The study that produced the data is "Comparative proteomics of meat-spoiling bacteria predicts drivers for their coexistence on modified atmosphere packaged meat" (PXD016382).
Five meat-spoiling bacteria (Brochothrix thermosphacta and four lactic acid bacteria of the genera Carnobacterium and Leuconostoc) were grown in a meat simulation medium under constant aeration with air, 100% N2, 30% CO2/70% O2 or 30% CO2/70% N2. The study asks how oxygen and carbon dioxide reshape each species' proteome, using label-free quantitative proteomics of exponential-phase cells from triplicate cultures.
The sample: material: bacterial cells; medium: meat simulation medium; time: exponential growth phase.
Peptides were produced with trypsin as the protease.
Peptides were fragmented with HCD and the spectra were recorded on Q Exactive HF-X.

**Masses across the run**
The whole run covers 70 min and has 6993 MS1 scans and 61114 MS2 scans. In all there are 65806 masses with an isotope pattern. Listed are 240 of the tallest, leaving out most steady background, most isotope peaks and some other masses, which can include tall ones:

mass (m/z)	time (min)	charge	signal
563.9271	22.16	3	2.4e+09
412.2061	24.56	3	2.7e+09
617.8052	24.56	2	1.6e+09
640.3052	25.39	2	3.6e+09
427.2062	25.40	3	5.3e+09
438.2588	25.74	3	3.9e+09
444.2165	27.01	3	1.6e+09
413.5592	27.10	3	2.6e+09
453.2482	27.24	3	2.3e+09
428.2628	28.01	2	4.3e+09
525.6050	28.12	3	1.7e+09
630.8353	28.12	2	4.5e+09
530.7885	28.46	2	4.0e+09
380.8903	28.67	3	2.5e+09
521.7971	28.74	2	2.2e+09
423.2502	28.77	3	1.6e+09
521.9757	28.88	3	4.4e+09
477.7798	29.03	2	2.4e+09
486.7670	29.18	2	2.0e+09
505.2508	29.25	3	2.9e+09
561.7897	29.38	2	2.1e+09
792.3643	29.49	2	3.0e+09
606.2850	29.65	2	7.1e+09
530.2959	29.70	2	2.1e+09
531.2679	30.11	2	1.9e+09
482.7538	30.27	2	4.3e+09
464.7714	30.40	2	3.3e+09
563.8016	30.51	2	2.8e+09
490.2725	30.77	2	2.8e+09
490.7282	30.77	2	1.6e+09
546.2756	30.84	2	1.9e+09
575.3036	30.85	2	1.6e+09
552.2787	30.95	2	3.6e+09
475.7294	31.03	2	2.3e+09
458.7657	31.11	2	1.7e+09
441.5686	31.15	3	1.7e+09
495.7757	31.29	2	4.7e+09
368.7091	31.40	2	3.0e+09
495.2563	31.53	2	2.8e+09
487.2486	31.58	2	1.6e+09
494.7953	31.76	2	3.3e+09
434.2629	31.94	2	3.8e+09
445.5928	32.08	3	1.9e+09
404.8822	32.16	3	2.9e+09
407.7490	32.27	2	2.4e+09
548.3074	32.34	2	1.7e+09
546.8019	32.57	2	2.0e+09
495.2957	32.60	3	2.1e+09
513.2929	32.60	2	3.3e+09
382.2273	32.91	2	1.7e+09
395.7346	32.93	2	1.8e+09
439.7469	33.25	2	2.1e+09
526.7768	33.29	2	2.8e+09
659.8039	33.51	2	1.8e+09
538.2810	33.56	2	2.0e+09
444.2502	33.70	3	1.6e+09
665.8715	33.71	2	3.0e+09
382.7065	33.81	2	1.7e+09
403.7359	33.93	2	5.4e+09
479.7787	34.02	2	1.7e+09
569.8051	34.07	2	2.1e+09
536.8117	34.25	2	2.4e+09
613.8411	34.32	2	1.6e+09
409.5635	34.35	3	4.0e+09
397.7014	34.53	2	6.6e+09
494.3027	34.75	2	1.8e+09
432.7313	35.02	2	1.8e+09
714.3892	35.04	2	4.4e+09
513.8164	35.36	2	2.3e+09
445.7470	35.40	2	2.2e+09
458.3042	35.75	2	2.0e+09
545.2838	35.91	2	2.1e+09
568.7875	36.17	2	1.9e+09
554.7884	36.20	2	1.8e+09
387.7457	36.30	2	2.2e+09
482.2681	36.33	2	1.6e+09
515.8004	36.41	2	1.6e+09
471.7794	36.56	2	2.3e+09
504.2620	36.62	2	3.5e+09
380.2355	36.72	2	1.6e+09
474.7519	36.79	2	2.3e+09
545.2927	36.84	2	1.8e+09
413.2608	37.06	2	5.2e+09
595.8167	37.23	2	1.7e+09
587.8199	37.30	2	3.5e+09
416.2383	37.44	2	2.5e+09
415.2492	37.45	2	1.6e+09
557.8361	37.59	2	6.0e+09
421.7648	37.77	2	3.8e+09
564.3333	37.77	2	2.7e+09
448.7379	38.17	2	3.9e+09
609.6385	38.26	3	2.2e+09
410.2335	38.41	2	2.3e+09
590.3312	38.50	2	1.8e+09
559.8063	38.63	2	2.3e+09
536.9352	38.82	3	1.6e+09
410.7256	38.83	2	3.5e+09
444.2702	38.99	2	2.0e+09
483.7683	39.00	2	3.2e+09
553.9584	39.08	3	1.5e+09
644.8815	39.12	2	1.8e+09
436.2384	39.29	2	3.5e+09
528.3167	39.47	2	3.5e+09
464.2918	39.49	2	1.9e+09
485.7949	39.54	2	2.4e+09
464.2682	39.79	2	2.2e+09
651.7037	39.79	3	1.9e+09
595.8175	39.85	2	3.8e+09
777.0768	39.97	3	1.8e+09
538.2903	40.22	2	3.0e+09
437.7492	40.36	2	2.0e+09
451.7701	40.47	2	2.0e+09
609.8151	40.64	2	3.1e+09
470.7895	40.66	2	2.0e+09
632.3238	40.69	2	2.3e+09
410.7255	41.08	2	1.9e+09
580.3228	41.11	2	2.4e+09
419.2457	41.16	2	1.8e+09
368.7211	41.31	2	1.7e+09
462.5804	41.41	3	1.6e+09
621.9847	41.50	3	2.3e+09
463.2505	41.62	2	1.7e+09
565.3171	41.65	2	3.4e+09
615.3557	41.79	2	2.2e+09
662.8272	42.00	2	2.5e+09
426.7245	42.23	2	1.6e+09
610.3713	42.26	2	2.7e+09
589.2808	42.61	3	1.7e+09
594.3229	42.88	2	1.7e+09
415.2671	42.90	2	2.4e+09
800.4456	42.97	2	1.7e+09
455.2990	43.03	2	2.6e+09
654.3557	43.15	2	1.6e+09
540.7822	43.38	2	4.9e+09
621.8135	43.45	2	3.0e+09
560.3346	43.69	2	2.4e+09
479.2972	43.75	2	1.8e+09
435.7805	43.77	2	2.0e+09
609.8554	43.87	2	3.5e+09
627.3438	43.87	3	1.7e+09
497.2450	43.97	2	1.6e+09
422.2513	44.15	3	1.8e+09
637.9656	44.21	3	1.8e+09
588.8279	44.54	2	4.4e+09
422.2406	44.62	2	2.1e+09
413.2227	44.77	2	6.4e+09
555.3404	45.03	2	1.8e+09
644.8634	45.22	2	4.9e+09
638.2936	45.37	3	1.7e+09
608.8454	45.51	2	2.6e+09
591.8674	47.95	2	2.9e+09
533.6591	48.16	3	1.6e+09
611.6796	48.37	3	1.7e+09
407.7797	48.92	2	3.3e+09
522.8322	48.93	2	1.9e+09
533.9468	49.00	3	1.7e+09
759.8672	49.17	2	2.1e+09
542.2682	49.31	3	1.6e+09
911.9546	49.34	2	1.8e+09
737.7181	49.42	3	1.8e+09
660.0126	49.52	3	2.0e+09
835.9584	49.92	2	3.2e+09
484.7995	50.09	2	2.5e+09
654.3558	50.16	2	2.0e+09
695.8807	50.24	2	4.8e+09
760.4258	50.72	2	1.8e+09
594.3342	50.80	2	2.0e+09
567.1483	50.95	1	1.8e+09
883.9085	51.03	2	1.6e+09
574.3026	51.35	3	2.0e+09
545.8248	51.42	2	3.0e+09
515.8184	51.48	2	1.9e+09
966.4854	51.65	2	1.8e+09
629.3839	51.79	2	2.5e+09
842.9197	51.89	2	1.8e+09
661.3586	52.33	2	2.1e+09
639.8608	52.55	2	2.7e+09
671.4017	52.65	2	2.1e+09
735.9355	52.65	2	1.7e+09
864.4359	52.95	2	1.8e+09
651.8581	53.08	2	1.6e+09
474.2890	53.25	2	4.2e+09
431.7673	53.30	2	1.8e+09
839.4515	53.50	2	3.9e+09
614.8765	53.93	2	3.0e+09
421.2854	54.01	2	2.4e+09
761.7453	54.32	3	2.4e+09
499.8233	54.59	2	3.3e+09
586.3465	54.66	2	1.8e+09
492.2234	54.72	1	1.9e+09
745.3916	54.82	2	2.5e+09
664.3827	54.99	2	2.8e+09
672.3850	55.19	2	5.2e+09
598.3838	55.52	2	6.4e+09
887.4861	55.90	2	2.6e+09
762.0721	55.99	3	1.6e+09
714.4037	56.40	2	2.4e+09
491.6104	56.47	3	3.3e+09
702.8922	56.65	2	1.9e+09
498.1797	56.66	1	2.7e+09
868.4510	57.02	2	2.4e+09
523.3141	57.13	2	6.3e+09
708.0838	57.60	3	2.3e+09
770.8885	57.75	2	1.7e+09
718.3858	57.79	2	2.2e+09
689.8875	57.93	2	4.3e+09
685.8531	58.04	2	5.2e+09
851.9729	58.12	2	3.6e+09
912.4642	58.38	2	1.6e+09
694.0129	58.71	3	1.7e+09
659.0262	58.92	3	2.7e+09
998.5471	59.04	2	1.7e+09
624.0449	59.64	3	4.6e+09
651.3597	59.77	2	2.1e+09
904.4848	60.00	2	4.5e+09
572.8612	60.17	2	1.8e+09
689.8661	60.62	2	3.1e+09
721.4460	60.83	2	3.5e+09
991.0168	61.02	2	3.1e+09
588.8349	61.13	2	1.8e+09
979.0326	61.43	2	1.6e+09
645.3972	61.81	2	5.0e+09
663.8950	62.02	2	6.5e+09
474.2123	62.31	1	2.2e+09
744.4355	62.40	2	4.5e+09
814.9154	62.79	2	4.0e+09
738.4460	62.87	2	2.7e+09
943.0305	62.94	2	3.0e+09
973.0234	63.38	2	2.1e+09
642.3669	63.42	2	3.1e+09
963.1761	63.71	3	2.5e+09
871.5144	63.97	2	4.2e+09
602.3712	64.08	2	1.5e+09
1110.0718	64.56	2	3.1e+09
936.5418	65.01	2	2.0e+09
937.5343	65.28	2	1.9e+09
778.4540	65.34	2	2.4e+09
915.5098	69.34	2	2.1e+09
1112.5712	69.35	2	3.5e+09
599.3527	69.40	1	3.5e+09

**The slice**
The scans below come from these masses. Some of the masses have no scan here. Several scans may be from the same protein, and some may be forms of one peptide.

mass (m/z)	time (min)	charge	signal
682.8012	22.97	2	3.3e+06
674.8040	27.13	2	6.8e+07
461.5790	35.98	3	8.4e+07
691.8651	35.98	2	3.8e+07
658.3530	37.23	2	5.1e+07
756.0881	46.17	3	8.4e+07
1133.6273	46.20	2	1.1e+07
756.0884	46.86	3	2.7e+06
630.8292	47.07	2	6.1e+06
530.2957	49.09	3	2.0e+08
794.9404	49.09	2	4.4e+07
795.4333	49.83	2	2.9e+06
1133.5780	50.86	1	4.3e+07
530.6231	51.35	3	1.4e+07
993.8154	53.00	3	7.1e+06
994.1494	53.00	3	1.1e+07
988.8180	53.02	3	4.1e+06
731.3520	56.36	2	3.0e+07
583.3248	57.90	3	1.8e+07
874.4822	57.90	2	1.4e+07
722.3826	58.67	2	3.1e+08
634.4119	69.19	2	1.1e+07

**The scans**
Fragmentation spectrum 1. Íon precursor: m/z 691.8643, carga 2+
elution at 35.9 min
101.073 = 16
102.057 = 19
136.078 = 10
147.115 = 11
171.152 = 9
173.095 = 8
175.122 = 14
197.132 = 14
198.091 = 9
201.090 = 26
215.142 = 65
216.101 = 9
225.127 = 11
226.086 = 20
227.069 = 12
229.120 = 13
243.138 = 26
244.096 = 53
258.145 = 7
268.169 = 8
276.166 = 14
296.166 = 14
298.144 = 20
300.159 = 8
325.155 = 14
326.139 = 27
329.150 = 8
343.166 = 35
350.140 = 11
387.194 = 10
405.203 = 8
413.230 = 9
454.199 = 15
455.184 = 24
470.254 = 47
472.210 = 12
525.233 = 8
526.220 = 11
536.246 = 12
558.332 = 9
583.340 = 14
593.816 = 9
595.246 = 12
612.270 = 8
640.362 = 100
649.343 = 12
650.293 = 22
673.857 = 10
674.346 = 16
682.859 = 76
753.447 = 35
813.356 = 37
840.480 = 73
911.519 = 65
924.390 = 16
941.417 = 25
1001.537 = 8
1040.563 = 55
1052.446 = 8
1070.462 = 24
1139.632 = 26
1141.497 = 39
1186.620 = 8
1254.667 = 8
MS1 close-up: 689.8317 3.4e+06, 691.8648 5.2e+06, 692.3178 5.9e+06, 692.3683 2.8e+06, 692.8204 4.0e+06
Top candidate: QDVEASIGIGHTR
Certainty: 0.99
Peak labels:
- y1, 175.122
- y3, 413.230
- y4, 470.254
- y5, 583.340
- y6, 640.362
- y7, 753.447
- y8, 840.480
- y9, 911.519
- y10, 1040.563
- y11, 1139.632
- y12, 1254.667
- b2, 244.096
- b3, 343.166
- b4, 472.210
- b2-H2O, 226.086
- b2-NH3, 227.069
- b3-H2O, 325.155
- b3-NH3, 326.139
- b4-H2O, 454.199
- b4-NH3, 455.184
- b5-H2O, 525.233
- b5-NH3, 526.220
- b6-H2O, 612.270
- a1, 101.073
- a2, 216.101
- precursor-H2O^2, 682.859
- int. EA-CO, 173.095
- int. EA, 201.090
- int. VE, 229.120
- int. VEA, 300.159
- int. VEAS, 387.194
- imm(E), 102.057
Likely also present: ELAEQYNMEEK, 2+, precursor 692.32. Ions: y1 147.115, b2 243.138, y3 405.203, y4 536.246, y5 650.293, y6 813.356, y7 941.417, y8 1070.462, y9 1141.497

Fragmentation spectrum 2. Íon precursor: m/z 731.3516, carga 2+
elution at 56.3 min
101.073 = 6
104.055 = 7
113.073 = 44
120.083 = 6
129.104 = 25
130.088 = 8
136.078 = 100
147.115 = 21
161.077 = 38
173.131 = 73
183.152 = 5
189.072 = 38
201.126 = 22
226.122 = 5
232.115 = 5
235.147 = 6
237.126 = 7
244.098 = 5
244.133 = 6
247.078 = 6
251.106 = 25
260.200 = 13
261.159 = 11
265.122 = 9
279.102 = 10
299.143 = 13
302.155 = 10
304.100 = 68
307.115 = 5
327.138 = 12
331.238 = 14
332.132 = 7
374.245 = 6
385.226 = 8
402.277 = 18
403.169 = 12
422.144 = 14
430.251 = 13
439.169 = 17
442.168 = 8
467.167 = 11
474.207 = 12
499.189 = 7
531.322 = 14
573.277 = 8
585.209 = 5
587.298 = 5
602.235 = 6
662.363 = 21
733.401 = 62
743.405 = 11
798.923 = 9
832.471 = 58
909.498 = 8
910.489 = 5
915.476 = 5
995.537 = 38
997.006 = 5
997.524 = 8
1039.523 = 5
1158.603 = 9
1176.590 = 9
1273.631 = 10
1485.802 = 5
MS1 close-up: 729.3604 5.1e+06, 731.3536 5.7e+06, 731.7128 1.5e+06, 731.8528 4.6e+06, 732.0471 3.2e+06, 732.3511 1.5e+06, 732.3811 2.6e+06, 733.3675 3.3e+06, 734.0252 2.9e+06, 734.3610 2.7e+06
Top candidate: GMDYYVAMEAALK
Certainty: 0.99
Peak labels:
- y1, 147.115
- y2, 260.200
- y3, 331.238
- y4, 402.277
- y5, 531.322
- y6, 662.363
- y7, 733.401
- y8, 832.471
- y9, 995.537
- y10, 1158.603
- y11, 1273.631
- b2, 189.072
- b3, 304.100
- b4, 467.167
- y1-H2O, 129.104
- y1-NH3, 130.088
- a2, 161.077
- a4, 439.169
- int. MD, 247.078
- int. DY-CO, 251.106
- int. DY, 279.102
- int. YY-CO, 299.143
- int. VAM, 302.155
- int. YY, 327.138
- int. AME, 332.132
- int. AMEA, 403.169
- int. DYY, 442.168
- imm(M), 104.055
- imm(Y), 136.078
Likely also present: SLYTDQPIVHEYLMELNK, 3+, precursor 731.71. Ions: b2 201.126, y2 261.159, y3 374.245, y7 910.489, y8 1039.523, y9 1176.590, y12 1485.802

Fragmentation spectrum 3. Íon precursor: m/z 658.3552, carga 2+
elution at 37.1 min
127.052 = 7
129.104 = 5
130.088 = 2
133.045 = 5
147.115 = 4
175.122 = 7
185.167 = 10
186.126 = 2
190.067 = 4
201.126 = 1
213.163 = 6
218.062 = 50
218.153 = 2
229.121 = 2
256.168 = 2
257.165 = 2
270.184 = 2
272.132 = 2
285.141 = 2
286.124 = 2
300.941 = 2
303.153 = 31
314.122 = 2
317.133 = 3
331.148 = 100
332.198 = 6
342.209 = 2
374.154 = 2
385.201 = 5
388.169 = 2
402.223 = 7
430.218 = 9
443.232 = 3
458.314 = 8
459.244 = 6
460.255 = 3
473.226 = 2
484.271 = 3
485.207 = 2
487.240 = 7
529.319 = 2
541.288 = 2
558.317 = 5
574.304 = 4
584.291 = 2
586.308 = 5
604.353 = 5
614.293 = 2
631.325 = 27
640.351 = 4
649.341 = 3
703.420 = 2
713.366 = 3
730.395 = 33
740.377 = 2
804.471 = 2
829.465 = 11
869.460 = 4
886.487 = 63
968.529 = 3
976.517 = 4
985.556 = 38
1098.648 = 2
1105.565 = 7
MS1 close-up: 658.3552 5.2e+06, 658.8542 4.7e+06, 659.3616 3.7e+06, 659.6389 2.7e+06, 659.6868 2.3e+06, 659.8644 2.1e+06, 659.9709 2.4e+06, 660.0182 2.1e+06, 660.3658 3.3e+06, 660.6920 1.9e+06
Top candidate: C[+57.0215]GIVGVVGNQNAK
Certainty: 0.99
Peak labels:
- y1, 147.115
- y2, 218.153
- y3, 332.198
- y4, 460.255
- y5, 574.304
- y6, 631.325
- y7, 730.395
- y8, 829.465
- y9, 886.487
- y10, 985.556
- y11, 1098.648
- b2, 218.062
- b3, 331.148
- b4, 430.218
- b5, 487.240
- b6, 586.308
- y1-H2O, 129.104
- y1-NH3, 130.088
- y2-NH3, 201.126
- y4-NH3, 443.232
- y6-NH3, 614.293
- y7-NH3, 713.366
- y9-NH3, 869.460
- y10-NH3, 968.529
- a1, 133.045
- a2, 190.067
- a3, 303.153
- a4, 402.223
- a5, 459.244
- a6, 558.317
- precursor-H2O^2, 649.341
- int. IV-CO, 185.167
- int. IV, 213.163
- int. VGV, 256.168
- int. GIV, 270.184

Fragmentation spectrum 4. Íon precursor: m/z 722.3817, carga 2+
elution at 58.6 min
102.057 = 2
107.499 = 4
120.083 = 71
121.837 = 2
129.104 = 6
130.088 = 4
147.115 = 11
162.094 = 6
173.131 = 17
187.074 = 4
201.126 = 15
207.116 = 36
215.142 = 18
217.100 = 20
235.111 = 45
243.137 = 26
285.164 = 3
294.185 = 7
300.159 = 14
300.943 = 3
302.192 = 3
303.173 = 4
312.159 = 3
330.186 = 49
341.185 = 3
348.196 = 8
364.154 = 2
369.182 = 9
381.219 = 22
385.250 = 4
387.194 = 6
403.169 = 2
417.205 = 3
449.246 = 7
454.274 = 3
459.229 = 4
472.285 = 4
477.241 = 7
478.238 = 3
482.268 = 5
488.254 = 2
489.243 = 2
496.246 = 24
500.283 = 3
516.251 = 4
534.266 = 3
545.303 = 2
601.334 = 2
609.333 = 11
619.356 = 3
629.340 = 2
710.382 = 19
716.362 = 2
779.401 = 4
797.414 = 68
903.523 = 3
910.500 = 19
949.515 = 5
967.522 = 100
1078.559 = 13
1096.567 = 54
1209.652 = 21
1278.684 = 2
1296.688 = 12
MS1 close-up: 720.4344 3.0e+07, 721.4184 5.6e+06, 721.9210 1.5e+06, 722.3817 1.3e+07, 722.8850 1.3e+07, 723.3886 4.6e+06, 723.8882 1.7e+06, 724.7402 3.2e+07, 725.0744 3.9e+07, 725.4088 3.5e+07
Top candidate: FSLEGLSTIDSFK
Certainty: 0.99
Peak labels:
- y1, 147.115
- y2, 294.185
- y3, 381.219
- y4, 496.246
- y5, 609.333
- y6, 710.382
- y7, 797.414
- y8, 910.500
- y9, 967.522
- y10, 1096.567
- y11, 1209.652
- y12, 1296.688
- b2, 235.111
- b3, 348.196
- b4, 477.241
- b5, 534.266
- y1-H2O, 129.104
- y1-NH3, 130.088
- y4-H2O, 478.238
- y7-H2O, 779.401
- y9-H2O, 949.515
- y10-H2O, 1078.559
- y12-H2O, 1278.684
- b2-H2O, 217.100
- b3-H2O, 330.186
- b4-H2O, 459.229
- b5-H2O, 516.251
- b6-H2O, 629.340
- a2, 207.116
- a4, 449.246
- int. SL-CO, 173.131
- int. EG, 187.074
- int. SL, 201.126
- int. TI, 215.142
- int. LE, 243.137
- int. LEG, 300.159
- int. SLEG, 387.194
- int. STID, 417.205
- imm(E), 102.057
- imm(F), 120.083

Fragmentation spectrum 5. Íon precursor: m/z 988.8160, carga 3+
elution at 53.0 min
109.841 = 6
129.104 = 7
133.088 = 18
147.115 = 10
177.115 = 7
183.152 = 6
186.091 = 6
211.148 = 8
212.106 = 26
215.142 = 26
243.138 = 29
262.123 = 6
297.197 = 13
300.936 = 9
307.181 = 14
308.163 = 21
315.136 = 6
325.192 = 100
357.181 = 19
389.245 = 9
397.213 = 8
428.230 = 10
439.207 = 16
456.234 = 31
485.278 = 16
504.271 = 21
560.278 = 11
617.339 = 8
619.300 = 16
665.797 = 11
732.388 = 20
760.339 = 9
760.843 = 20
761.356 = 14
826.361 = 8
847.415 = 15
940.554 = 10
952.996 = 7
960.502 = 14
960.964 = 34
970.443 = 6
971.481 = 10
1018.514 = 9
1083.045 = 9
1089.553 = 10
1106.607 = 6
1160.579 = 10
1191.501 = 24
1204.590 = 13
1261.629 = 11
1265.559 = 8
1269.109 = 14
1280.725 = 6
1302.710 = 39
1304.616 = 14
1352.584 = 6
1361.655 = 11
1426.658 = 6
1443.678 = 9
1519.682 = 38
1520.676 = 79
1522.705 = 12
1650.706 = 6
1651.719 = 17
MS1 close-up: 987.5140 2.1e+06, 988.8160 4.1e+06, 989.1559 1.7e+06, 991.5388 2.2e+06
Top candidate: IENAENEEMNRLPYTAEIDLN[+0.9840]DLEK
Certainty: 0.99
Peak labels:
- y1, 147.115
- y3, 389.245
- y4, 504.271
- y5, 619.300
- y6, 732.388
- y7, 847.415
- y8, 960.502
- y9, 1089.553
- y10, 1160.579
- y11, 1261.629
- y16^2, 952.996
- y17^2, 1018.514
- y18^2, 1083.045
- y20^2, 1204.590
- y21^2, 1269.109
- y22^2, 1304.616
- y23^2, 1361.655
- b2, 243.138
- b3, 357.181
- b11^2, 665.797
- b12, 1443.678
- y1-H2O, 129.104
- b12-NH3, 1426.658
- b13-H2O, 1522.705
- a2, 215.142
- int. ENA, 315.136

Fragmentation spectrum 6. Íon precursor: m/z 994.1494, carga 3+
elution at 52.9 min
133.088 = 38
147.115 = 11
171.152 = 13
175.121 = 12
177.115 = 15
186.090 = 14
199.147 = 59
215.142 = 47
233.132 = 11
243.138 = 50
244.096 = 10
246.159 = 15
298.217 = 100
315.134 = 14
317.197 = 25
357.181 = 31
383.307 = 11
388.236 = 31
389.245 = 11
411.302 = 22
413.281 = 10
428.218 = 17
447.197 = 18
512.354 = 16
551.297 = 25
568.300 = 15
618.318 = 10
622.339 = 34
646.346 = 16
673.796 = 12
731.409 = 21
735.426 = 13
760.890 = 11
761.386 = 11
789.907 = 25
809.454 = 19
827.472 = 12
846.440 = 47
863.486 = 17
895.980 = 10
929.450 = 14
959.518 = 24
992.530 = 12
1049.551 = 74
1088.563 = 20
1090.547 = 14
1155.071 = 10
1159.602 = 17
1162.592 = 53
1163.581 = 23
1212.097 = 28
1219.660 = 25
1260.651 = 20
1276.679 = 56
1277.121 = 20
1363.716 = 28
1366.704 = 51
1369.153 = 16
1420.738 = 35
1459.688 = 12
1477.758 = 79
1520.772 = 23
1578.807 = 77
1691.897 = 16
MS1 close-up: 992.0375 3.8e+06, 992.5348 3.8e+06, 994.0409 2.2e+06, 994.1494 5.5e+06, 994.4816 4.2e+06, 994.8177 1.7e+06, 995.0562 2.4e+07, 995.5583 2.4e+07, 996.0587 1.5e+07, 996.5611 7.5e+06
Top candidate: IENAENEEM[+15.9949]NRLPYTAEIDLNDLEK selected as M+1
Certainty: 0.99
Peak labels:
- y1, 147.115
- y3, 389.245
- y5, 618.318
- y6, 731.409
- y7, 846.440
- y8, 959.518
- y9, 1088.563
- y10, 1159.602
- y11, 1260.651
- y13, 1520.772
- y13^2, 760.890
- y18^2, 1090.547
- y19^2, 1155.071
- y20^2, 1212.097
- y23^2, 1369.153
- b2, 243.138
- b3, 357.181
- b4, 428.218
- b11^2, 673.796
- a2, 215.142
- int. ENA, 315.134
- y13^2+i, 761.386

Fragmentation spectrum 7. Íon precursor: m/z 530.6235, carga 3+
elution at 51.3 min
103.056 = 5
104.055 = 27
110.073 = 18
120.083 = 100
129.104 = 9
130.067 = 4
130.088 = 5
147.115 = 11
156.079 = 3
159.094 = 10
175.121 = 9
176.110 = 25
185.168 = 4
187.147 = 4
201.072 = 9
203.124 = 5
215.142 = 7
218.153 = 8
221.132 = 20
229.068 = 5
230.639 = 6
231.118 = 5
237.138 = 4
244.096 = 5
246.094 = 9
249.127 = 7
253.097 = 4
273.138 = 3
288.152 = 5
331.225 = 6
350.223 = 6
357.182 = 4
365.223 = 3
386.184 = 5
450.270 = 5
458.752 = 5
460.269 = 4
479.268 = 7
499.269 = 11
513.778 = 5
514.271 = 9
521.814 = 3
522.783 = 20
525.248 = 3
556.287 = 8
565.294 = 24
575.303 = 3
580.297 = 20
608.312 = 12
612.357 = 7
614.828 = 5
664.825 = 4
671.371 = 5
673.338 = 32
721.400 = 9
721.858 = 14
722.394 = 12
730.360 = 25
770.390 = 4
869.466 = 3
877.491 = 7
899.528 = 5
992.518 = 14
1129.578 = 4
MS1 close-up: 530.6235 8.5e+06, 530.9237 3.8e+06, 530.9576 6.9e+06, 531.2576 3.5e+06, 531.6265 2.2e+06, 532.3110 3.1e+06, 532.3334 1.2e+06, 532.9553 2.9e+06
Top candidate: FTLVHN[+0.9840]GVIENFAK
Certainty: 0.99
Peak labels:
- y1, 147.115
- y2, 218.153
- y3, 365.223
- y4, 479.268
- y5, 608.312
- y6, 721.400
- y8, 877.491
- y9, 992.518
- y10, 1129.578
- y10^2, 565.294
- y11^2, 614.828
- y12^2, 671.371
- b2, 249.127
- b7, 770.390
- b8, 869.466
- y1-H2O, 129.104
- y1-NH3, 130.088
- y10-H2O^2, 556.287
- b2-H2O, 231.118
- a2, 221.132
- int. TL-CO, 187.147
- int. TL, 215.142
- int. VH, 237.138
- int. EN, 244.096
- int. HN[+0.9840], 253.097
- int. LVH, 350.223
- int. IEN, 357.182
- imm(H), 110.073
- imm(F), 120.083

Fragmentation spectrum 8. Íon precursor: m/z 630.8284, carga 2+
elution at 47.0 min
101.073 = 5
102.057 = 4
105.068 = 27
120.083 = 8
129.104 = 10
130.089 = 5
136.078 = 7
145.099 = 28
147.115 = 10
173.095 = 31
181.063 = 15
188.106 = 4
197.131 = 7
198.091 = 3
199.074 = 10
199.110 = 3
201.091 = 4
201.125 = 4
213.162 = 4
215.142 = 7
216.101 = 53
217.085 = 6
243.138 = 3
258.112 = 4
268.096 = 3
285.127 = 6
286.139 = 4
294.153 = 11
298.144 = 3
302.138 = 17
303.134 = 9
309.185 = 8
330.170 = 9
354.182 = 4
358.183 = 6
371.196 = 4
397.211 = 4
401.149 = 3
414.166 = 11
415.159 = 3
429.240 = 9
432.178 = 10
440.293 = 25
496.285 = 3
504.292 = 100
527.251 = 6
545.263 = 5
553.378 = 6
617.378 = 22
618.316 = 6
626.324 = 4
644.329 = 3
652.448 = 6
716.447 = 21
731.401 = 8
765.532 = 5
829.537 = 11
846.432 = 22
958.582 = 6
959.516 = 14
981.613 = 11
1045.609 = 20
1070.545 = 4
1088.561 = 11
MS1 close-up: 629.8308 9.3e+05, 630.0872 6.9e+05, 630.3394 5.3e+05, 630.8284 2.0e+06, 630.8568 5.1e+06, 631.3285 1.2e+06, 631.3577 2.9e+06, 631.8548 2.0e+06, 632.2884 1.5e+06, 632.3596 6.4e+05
Top candidate: TAEIDLNDLEK
Certainty: 0.99
Peak labels:
- y1, 147.115
- y5, 618.316
- y6, 731.401
- y7, 846.432
- y8, 959.516
- y9, 1088.561
- b2, 173.095
- b3, 302.138
- y1-H2O, 129.104
- y1-NH3, 130.089
- y9-H2O, 1070.545
- b4-H2O, 397.211
- a2, 145.099
- imm(E), 102.057

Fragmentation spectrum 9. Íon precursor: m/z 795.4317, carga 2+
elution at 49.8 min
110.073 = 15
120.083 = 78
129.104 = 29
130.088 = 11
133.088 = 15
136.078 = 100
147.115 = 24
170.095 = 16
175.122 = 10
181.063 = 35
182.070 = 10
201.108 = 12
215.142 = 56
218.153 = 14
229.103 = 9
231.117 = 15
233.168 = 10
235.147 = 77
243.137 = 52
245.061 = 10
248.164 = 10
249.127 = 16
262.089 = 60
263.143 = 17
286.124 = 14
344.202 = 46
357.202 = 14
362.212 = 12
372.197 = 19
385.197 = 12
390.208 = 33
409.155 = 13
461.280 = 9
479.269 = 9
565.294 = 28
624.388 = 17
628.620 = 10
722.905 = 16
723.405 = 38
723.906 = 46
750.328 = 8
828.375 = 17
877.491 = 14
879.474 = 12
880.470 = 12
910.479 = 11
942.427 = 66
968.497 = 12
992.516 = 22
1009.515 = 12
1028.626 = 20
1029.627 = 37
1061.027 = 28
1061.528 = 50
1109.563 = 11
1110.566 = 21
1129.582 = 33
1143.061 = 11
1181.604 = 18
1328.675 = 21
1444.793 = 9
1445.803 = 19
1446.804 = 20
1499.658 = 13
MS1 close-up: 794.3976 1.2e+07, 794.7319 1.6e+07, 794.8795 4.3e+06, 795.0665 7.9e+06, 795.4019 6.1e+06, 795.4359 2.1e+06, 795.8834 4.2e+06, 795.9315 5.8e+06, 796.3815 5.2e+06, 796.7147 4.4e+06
Same neutral mass as scan 7, at another charge, but 2 min earlier. Shared peaks include that scan's b2, y1, y2, y4, y8, y9, y10 and y10^2.
Top candidate: FTLVHN[+0.9840]GVIENFAK
Certainty: 0.99
Peak labels:
- y1, 147.115
- y2, 218.153
- y4, 479.269
- y8, 877.491
- y9, 992.516
- y10, 1129.582
- y10^2, 565.294
- b2, 249.127
- b3, 362.212
- b4, 461.280
- y1-H2O, 129.104
- y1-NH3, 130.088
- b2-H2O, 231.117
- b3-H2O, 344.202
- imm(H), 110.073
- imm(F), 120.083

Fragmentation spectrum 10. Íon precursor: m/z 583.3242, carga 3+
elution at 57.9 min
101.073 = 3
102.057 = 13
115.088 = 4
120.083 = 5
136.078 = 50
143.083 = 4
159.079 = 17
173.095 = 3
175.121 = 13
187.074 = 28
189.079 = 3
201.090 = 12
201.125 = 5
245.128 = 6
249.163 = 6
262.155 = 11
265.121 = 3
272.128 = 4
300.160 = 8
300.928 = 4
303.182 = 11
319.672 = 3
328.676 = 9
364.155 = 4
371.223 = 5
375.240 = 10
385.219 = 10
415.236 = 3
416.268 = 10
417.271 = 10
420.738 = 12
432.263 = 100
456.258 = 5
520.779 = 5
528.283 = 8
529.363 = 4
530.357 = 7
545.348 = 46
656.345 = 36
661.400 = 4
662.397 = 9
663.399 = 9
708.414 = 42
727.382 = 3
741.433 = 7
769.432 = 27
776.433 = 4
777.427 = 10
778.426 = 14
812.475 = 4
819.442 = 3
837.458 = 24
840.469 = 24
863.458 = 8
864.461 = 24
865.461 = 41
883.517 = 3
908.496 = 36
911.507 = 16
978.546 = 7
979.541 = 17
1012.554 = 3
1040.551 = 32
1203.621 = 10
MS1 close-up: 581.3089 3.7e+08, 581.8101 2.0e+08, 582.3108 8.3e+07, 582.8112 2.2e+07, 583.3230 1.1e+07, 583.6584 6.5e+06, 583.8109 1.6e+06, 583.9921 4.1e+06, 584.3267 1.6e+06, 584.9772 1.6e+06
Top candidate: ERLEQLAAEYLGISR
Certainty: 0.98
Peak labels:
- y1, 175.121
- y2, 262.155
- y3, 375.240
- y4, 432.263
- y5, 545.348
- y6, 708.414
- y7, 837.458
- y8, 908.496
- y9, 979.541
- b4, 528.283
- b5, 656.345
- b5^2, 328.676
- b6, 769.432
- b6^2, 385.219
- b7, 840.469
- b7^2, 420.738
- b8, 911.507
- b8^2, 456.258
- b9, 1040.551
- b9^2, 520.779
- b10, 1203.621
- y2-NH3, 245.128
- y4-NH3, 415.236
- y7-H2O, 819.442
- b5-H2O^2, 319.672
- b14-H2O^2, 778.426
- a1, 102.057
- a6, 741.433
- a7, 812.475
- a8, 883.517
- a9, 1012.554
- int. AA-CO, 115.088
- int. AA, 143.083
- int. AE-CO, 173.095
- int. AE, 201.090
- int. IS, 201.125
- int. AAE, 272.128
- int. AEY, 364.155
- imm(Q), 101.073
- imm(Y), 136.078

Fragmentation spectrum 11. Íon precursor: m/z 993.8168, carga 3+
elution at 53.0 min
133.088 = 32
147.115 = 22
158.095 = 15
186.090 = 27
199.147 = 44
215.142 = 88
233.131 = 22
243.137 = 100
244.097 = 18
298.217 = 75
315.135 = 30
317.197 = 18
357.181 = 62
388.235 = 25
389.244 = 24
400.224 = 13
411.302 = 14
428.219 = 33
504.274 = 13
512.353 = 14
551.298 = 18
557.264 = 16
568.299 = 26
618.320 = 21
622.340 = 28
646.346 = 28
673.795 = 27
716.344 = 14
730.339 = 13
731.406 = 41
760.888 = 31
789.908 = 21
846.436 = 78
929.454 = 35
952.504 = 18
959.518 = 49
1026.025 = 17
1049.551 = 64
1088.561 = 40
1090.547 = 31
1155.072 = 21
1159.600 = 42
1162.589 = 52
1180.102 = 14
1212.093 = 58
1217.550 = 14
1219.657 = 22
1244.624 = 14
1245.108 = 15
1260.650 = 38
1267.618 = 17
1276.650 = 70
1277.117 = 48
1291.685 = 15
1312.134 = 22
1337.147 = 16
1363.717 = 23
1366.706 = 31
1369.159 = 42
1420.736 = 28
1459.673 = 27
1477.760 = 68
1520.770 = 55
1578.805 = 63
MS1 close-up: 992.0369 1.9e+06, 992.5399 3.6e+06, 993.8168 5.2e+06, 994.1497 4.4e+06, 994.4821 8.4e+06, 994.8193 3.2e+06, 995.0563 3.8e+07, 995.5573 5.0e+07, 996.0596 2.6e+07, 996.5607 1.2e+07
Relative to scan 5, this peptide measures about 15.00 Da heavier. The peaks in common include scan 5's b2, b3, y1, y3 and y4. Moved by the same mass, divided by the ion's charge: that scan's y17^2 to 1026.025, y18^2 to 1090.547, y20^2 to 1212.093, y22^2 to 1312.134, y23^2 to 1369.159.
Top candidate: IENAENEEM[+15.9949]NRLPYTAEIDLNDLEK
Certainty: 0.99
Peak labels:
- y1, 147.115
- y3, 389.244
- y4, 504.274
- y5, 618.320
- y6, 731.406
- y7, 846.436
- y8, 959.518
- y9, 1088.561
- y10, 1159.600
- y11, 1260.650
- y13, 1520.770
- y13^2, 760.888
- y16^2, 952.504
- y17^2, 1026.025
- y18^2, 1090.547
- y19^2, 1155.072
- y20^2, 1212.093
- y22^2, 1312.134
- y23^2, 1369.159
- b2, 243.137
- b3, 357.181
- b4, 428.219
- b5, 557.264
- b11^2, 673.795
- b12, 1459.673
- b12^2, 730.339
- y21-H2O^2, 1267.618
- y23-CH4SO^2, 1337.147
- a2, 215.142
- a4, 400.224
- int. NA-CO, 158.095
- int. NA, 186.090
- int. EN, 244.097
- int. ENA, 315.135

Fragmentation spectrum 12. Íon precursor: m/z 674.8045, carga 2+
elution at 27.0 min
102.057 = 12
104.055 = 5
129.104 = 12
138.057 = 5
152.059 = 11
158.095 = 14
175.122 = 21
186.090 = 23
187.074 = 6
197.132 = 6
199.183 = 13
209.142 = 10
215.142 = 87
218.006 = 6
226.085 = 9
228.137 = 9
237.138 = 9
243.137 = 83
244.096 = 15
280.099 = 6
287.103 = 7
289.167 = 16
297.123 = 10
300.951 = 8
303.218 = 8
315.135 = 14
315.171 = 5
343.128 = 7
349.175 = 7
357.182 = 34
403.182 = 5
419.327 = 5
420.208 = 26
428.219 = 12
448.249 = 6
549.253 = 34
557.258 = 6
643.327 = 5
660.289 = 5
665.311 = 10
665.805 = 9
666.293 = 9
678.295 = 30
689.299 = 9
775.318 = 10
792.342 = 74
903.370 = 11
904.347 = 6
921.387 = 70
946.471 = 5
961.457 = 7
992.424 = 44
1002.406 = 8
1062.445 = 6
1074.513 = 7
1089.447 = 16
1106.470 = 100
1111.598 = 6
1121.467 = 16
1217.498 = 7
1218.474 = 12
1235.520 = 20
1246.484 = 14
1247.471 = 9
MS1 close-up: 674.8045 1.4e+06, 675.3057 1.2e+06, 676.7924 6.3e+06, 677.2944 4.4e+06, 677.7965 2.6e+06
Compared with scan 11, the neutral mass is about 1630.83 Da lighter. The peaks in common include scan 11's b2, b3 and b4.
Top candidate: IENAENEEMNR
Certainty: 0.99
Peak labels:
- y1, 175.122
- y2, 289.167
- y3, 420.208
- y4, 549.253
- y5, 678.295
- y6, 792.342
- y7, 921.387
- y8, 992.424
- y9, 1106.470
- y10, 1235.520
- b2, 243.137
- b3, 357.182
- b4, 428.219
- y1-NH3, 158.095
- y3-NH3, 403.182
- y5-H2O, 660.289
- y6-NH3, 775.318
- y7-H2O, 903.370
- y9-NH3, 1089.447
- y10-H2O, 1217.498
- a2, 215.142
- precursor-NH3^2, 666.293
- int. NA, 186.090
- int. EN-H2O, 226.085
- int. EN, 244.096
- int. ENA-H2O, 297.123
- int. ENA, 315.135
- imm(E), 102.057
- imm(M), 104.055

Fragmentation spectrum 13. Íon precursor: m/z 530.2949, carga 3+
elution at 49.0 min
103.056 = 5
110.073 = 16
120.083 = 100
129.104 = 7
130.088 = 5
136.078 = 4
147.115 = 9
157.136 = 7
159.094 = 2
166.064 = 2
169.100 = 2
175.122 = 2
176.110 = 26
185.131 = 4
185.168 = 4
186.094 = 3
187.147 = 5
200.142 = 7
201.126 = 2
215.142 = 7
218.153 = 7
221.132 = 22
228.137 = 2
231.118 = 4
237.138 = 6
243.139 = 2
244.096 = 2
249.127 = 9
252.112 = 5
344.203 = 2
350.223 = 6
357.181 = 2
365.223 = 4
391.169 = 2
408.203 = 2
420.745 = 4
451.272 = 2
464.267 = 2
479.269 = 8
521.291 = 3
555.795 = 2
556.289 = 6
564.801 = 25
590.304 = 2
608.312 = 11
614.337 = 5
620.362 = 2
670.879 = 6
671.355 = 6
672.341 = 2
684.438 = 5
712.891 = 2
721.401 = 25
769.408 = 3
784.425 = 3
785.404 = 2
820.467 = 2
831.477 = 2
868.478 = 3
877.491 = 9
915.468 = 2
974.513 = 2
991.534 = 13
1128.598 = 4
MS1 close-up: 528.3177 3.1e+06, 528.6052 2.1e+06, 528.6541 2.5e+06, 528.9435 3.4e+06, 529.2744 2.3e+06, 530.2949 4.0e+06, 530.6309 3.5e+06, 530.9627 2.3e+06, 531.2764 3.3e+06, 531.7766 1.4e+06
Against scan 7, the neutral mass is about 0.99 Da lighter. Recurring here: that scan's b2, y1, y2, y3, y4, y5, y6 and y8. Shifted by that mass, divided by the ion's charge: scan 7's b7 to 769.408, b8 to 868.478, y9 to 991.534, y10 to 1128.598, y10^2 to 564.801.
Top candidate: FTLVHNGVIENFAK
Certainty: 0.99
Peak labels:
- y1, 147.115
- y2, 218.153
- y3, 365.223
- y4, 479.269
- y5, 608.312
- y6, 721.401
- y7, 820.467
- y8, 877.491
- y9, 991.534
- y10, 1128.598
- y10^2, 564.801
- y11^2, 614.337
- y12^2, 670.879
- b2, 249.127
- b7, 769.408
- b8, 868.478
- y1-H2O, 129.104
- y1-NH3, 130.088
- y2-H2O, 200.142
- y2-NH3, 201.126
- y5-H2O, 590.304
- y9-NH3, 974.513
- y10-H2O^2, 555.795
- y10-NH3^2, 556.289
- y13-NH3^2, 712.891
- b2-H2O, 231.118
- b3-H2O, 344.203
- a2, 221.132
- int. TL-CO, 187.147
- int. TL, 215.142
- int. VH, 237.138
- int. IE, 243.139
- int. EN, 244.096
- int. HN, 252.112
- int. LVH, 350.223
- int. IEN, 357.181
- int. ENF, 391.169
- int. VHNG, 408.203
- int. TLVH, 451.272
- int. LVHN, 464.267
- imm(H), 110.073
- imm(F), 120.083

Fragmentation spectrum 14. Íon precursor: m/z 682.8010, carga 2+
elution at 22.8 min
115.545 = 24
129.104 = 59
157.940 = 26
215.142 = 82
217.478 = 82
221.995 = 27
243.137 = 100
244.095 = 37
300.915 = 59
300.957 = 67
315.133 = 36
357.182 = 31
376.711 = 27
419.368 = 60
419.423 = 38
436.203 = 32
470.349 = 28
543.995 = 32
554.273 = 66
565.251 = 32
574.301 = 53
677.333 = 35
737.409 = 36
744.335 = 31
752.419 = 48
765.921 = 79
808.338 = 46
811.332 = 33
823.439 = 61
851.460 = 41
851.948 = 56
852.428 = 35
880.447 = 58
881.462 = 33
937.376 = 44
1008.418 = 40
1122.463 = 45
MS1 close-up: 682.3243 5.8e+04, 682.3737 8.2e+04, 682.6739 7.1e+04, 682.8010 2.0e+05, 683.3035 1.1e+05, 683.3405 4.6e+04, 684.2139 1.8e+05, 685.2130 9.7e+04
Relative to scan 12, the neutral mass is about 15.99 Da heavier. Recurring here: scan 12's b2 and b3. Moved by the same mass: scan 12's y3 to 436.203, y4 to 565.251, y6 to 808.338, y7 to 937.376, y8 to 1008.418.
Top candidate: IENAENEEM[+15.9949]NR
Certainty: 0.99
Peak labels:
- y3, 436.203
- y4, 565.251
- y6, 808.338
- y7, 937.376
- y8, 1008.418
- y9, 1122.463
- b2, 243.137
- b3, 357.182
- y6-CH4SO, 744.335
- a2, 215.142
- int. ENA, 315.133

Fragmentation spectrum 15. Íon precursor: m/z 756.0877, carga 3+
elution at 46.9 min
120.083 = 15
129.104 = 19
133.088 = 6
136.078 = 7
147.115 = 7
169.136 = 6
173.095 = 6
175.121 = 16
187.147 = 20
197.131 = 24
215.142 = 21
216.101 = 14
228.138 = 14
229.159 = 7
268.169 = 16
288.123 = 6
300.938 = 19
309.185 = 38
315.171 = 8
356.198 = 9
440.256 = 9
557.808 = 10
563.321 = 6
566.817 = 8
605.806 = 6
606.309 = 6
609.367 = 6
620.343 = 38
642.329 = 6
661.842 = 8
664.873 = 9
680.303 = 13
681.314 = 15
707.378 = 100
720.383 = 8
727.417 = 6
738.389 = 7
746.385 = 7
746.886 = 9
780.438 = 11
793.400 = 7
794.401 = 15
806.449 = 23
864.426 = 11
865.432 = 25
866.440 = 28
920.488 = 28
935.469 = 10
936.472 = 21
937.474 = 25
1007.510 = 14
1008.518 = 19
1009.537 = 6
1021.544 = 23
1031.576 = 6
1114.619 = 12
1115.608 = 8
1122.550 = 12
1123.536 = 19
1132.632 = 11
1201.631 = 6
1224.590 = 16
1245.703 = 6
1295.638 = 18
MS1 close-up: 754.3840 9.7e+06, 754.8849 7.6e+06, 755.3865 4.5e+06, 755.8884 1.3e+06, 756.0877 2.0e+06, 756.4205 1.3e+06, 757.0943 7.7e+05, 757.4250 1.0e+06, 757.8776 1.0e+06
Top candidate: INQLNHPTLTITNVSGSTLSR
Certainty: 0.99
Peak labels:
- y1, 175.121
- y5, 563.321
- y6, 620.343
- y7, 707.378
- y8, 806.449
- y9, 920.488
- y10, 1021.544
- b2, 228.138
- b3, 356.198
- b6, 720.383
- b9, 1031.576
- b10, 1132.632
- b10^2, 566.817
- b11, 1245.703
- b14^2, 780.438
- b10-H2O, 1114.619
- b10-NH3, 1115.608
- b10-H2O^2, 557.808
- b12-H2O^2, 664.873
- int. TNV, 315.171

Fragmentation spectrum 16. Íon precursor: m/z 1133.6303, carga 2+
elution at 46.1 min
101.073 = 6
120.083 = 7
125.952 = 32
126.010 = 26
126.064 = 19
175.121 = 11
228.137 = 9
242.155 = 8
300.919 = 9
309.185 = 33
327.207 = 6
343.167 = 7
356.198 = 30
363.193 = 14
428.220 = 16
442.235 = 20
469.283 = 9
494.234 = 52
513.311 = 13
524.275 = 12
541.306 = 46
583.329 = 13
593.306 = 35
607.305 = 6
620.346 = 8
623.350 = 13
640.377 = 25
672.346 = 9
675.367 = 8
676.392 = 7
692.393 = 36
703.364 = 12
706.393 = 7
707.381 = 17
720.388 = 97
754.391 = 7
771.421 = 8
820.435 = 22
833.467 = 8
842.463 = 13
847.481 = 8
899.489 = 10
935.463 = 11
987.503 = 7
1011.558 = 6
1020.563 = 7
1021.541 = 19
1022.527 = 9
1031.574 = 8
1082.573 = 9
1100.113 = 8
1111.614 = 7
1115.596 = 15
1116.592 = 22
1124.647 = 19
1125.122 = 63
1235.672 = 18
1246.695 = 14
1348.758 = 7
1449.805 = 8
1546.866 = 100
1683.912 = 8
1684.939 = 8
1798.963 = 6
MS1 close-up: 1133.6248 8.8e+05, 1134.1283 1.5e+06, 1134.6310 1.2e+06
The same neutral mass as scan 15, at another charge. Shared peaks include that scan's b2, b3, b6, b9, y1, y6, y7 and y10.
Top candidate: INQLNHPTLTITNVSGSTLSR
Certainty: 0.99
Peak labels:
- y1, 175.121
- y6, 620.346
- y7, 707.381
- y10, 1021.541
- y12, 1235.672
- y13, 1348.758
- y14, 1449.805
- y15, 1546.866
- y16, 1683.912
- y16^2, 842.463
- y17^2, 899.489
- b2, 228.137
- b3, 356.198
- b4, 469.283
- b5, 583.329
- b6, 720.388
- b9, 1031.574
- b11^2, 623.350
- y16-H2O^2, 833.467
- y19-NH3^2, 1011.558
- b6-NH3, 703.364
- b10-NH3, 1115.596
- a6, 692.393
- precursor-NH3^2, 1125.122
- int. QL, 242.155
- imm(Q), 101.073

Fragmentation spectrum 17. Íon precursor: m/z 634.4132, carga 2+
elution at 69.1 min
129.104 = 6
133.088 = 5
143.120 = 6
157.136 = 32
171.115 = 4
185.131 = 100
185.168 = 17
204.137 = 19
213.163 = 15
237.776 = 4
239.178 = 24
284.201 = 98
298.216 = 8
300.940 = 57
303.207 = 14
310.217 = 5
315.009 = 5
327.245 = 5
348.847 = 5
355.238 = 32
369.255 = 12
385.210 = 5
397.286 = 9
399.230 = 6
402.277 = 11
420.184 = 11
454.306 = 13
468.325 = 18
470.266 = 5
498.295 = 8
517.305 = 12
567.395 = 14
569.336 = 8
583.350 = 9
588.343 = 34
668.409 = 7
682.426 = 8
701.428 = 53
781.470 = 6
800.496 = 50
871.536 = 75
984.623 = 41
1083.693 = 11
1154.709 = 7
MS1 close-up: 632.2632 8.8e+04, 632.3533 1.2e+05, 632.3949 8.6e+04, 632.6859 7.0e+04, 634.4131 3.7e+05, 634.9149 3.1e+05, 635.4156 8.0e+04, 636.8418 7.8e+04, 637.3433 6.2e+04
Top candidate: IAVLAVLADVVGK
Certainty: 0.99
Peak labels:
- y2, 204.137
- y3, 303.207
- y4, 402.277
- y5, 517.305
- y6, 588.343
- y7, 701.428
- y8, 800.496
- y9, 871.536
- y10, 984.623
- y11, 1083.693
- b2, 185.131
- b3, 284.201
- b4, 397.286
- b5, 468.325
- b6, 567.395
- y1-H2O, 129.104
- a2, 157.136
- int. AV-CO, 143.120
- int. AV, 171.115
- int. VL-CO, 185.168
- int. VL, 213.163
- int. AVLA, 355.238
- int. VLAD, 399.230

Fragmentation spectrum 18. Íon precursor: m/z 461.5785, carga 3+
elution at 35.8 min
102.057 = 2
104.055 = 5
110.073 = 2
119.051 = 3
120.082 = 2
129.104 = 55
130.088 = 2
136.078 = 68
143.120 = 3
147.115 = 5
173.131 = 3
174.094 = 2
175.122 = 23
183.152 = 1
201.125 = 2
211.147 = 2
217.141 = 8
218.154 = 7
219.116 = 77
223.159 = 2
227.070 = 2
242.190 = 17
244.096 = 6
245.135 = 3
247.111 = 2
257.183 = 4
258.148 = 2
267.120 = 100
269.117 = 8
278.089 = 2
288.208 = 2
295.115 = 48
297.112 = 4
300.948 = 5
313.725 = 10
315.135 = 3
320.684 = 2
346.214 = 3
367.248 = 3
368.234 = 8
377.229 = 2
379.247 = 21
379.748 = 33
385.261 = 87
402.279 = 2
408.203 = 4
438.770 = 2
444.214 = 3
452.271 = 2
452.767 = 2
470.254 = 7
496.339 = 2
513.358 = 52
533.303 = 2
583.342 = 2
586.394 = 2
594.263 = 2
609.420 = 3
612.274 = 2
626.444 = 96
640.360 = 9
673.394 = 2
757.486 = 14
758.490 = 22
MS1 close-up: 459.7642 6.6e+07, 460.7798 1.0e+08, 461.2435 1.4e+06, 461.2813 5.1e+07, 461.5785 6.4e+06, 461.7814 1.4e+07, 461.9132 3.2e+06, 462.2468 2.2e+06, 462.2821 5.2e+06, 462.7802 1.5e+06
The same neutral mass as scan 1, in a different charge state and at about the same time. The peaks in common include scan 1's b2, y1, y4, y5 and y6.
Top candidate: QDVEASIGIGHTR
Certainty: 0.90
Peak labels:
- y1, 175.122
- y4, 470.254
- y5, 583.342
- y6, 640.360
- y6^2, 320.684
- y7^2, 377.229
- b2, 244.096
- b2-NH3, 227.070
- b6-H2O, 612.274
- imm(E), 102.057
- imm(H), 110.073
Likely also present: YMLKPLR, 2+, precursor 460.78. Ions: y2 288.208, b2 295.115, y3 385.261, b3 408.203, y4 513.358, y5 626.444, y6 757.486

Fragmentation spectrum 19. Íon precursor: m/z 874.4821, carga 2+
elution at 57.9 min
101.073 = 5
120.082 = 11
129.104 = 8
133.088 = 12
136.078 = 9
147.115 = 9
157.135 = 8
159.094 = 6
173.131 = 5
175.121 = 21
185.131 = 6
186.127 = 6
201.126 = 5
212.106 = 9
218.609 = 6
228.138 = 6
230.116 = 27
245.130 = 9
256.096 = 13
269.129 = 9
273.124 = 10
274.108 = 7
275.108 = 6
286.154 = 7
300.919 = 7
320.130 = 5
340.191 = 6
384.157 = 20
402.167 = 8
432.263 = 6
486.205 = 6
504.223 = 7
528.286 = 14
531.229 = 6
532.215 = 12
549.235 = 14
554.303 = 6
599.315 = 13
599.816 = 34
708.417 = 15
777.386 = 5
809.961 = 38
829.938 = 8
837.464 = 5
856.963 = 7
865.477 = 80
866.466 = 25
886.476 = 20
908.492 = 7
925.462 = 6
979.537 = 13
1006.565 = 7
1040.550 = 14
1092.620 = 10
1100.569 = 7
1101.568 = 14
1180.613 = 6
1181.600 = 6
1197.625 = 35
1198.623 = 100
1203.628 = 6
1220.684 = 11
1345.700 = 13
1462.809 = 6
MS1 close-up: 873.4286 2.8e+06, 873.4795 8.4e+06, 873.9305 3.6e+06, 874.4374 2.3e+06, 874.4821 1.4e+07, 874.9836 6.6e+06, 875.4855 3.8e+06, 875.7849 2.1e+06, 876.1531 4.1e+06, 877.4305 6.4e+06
The same neutral mass as scan 10, in a different charge state and at about the same time. Recurring here: that scan's b9, b10, y1, y4, y6, y7, y8 and y9.
Top candidate: ERLEQLAAEYLGISR
Certainty: 0.99
Peak labels:
- y1, 175.121
- y4, 432.263
- y6, 708.417
- y7, 837.464
- y8, 908.492
- y9, 979.537
- y10, 1092.620
- y11, 1220.684
- y13, 1462.809
- y14^2, 809.961
- b2, 286.154
- b4, 528.286
- b9, 1040.550
- b10, 1203.628
- y2-NH3, 245.130
- b2-NH3, 269.129
- precursor-H2O^2, 865.477
- imm(Q), 101.073
- imm(Y), 136.078
Likely also present: GDTQFPPLNWQEWK, 2+, precursor 873.43. Ions: y1 147.115, b3 274.108, b4 402.167, b5 549.235, y8 1100.569, y9 1197.625

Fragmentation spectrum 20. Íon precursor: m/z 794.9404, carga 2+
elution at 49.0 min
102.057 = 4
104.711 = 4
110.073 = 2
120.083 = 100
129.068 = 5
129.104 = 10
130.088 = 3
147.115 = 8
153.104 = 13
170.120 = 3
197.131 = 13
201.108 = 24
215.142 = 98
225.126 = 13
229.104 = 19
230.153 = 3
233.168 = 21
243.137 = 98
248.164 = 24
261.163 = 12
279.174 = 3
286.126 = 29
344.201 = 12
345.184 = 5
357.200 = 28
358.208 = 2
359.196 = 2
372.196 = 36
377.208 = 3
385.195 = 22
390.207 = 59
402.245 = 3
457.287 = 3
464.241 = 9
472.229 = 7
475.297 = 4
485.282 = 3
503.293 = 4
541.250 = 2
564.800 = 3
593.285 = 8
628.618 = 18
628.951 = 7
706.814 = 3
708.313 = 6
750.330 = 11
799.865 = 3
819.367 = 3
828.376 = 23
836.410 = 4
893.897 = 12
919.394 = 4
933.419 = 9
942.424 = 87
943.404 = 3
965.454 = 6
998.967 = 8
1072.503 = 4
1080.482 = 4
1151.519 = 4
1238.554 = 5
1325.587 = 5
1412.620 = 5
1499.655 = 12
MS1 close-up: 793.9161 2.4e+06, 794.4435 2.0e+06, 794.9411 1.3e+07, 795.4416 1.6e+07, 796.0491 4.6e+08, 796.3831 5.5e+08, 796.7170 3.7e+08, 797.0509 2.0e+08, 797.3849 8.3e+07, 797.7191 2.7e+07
Top candidate: FTLVHNGVIENFAK
Certainty: 0.55
Peak labels:
- y1, 147.115
- y10^2, 564.800
- y1-NH3, 130.088
- b3-H2O, 344.201
- imm(E), 102.057
- imm(H), 110.073
- imm(F), 120.083

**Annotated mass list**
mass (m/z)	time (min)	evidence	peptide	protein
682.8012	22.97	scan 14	IENAENEEM[+15.9949]NR	glmS
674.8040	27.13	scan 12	IENAENEEMNR	glmS
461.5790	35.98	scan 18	QDVEASIGIGHTR	glmS
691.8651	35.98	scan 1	QDVEASIGIGHTR	glmS
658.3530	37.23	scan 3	C[+57.0215]GIVGVVGNQNAK	glmS
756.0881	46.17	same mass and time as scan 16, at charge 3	INQLNHPTLTITNVSGSTLSR	glmS
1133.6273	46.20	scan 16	INQLNHPTLTITNVSGSTLSR	glmS
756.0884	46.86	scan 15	INQLNHPTLTITNVSGSTLSR	glmS
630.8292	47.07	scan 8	TAEIDLNDLEK	glmS
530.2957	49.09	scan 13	FTLVHNGVIENFAK	glmS
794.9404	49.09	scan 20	FTLVHNGVIENFAK (uncertain)	glmS, if the peptide is right
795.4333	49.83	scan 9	FTLVHN[+0.9840]GVIENFAK	glmS
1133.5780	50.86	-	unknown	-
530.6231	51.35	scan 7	FTLVHN[+0.9840]GVIENFAK	glmS
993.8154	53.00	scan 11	IENAENEEM[+15.9949]NRLPYTAEIDLNDLEK	glmS
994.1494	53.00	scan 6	IENAENEEM[+15.9949]NRLPYTAEIDLNDLEK selected as M+1	glmS
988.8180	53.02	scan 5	IENAENEEMNRLPYTAEIDLN[+0.9840]DLEK	glmS
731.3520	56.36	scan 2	GMDYYVAMEAALK	glmS
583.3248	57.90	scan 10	ERLEQLAAEYLGISR	glmS
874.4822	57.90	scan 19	ERLEQLAAEYLGISR	glmS
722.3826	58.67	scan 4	FSLEGLSTIDSFK	glmS
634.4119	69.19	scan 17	IAVLAVLADVVGK	glmS

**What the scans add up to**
- Scans 1, 2, 3, 4, 5, 6, 7, 8, 9, 10, 11, 12, 13, 14, 15, 16, 17, 18 and 19: 11 peptides of Glutamine--fructose-6-phosphate aminotransferase [isomerizing] (glmS, A0A5F0MH84). These scans cover residues 2-14, 61-73, 95-108, 135-147, 222-246, 361-381, 407-419, 448-462 and 470-482 of its 601 residues. Scan 20 may belong here too.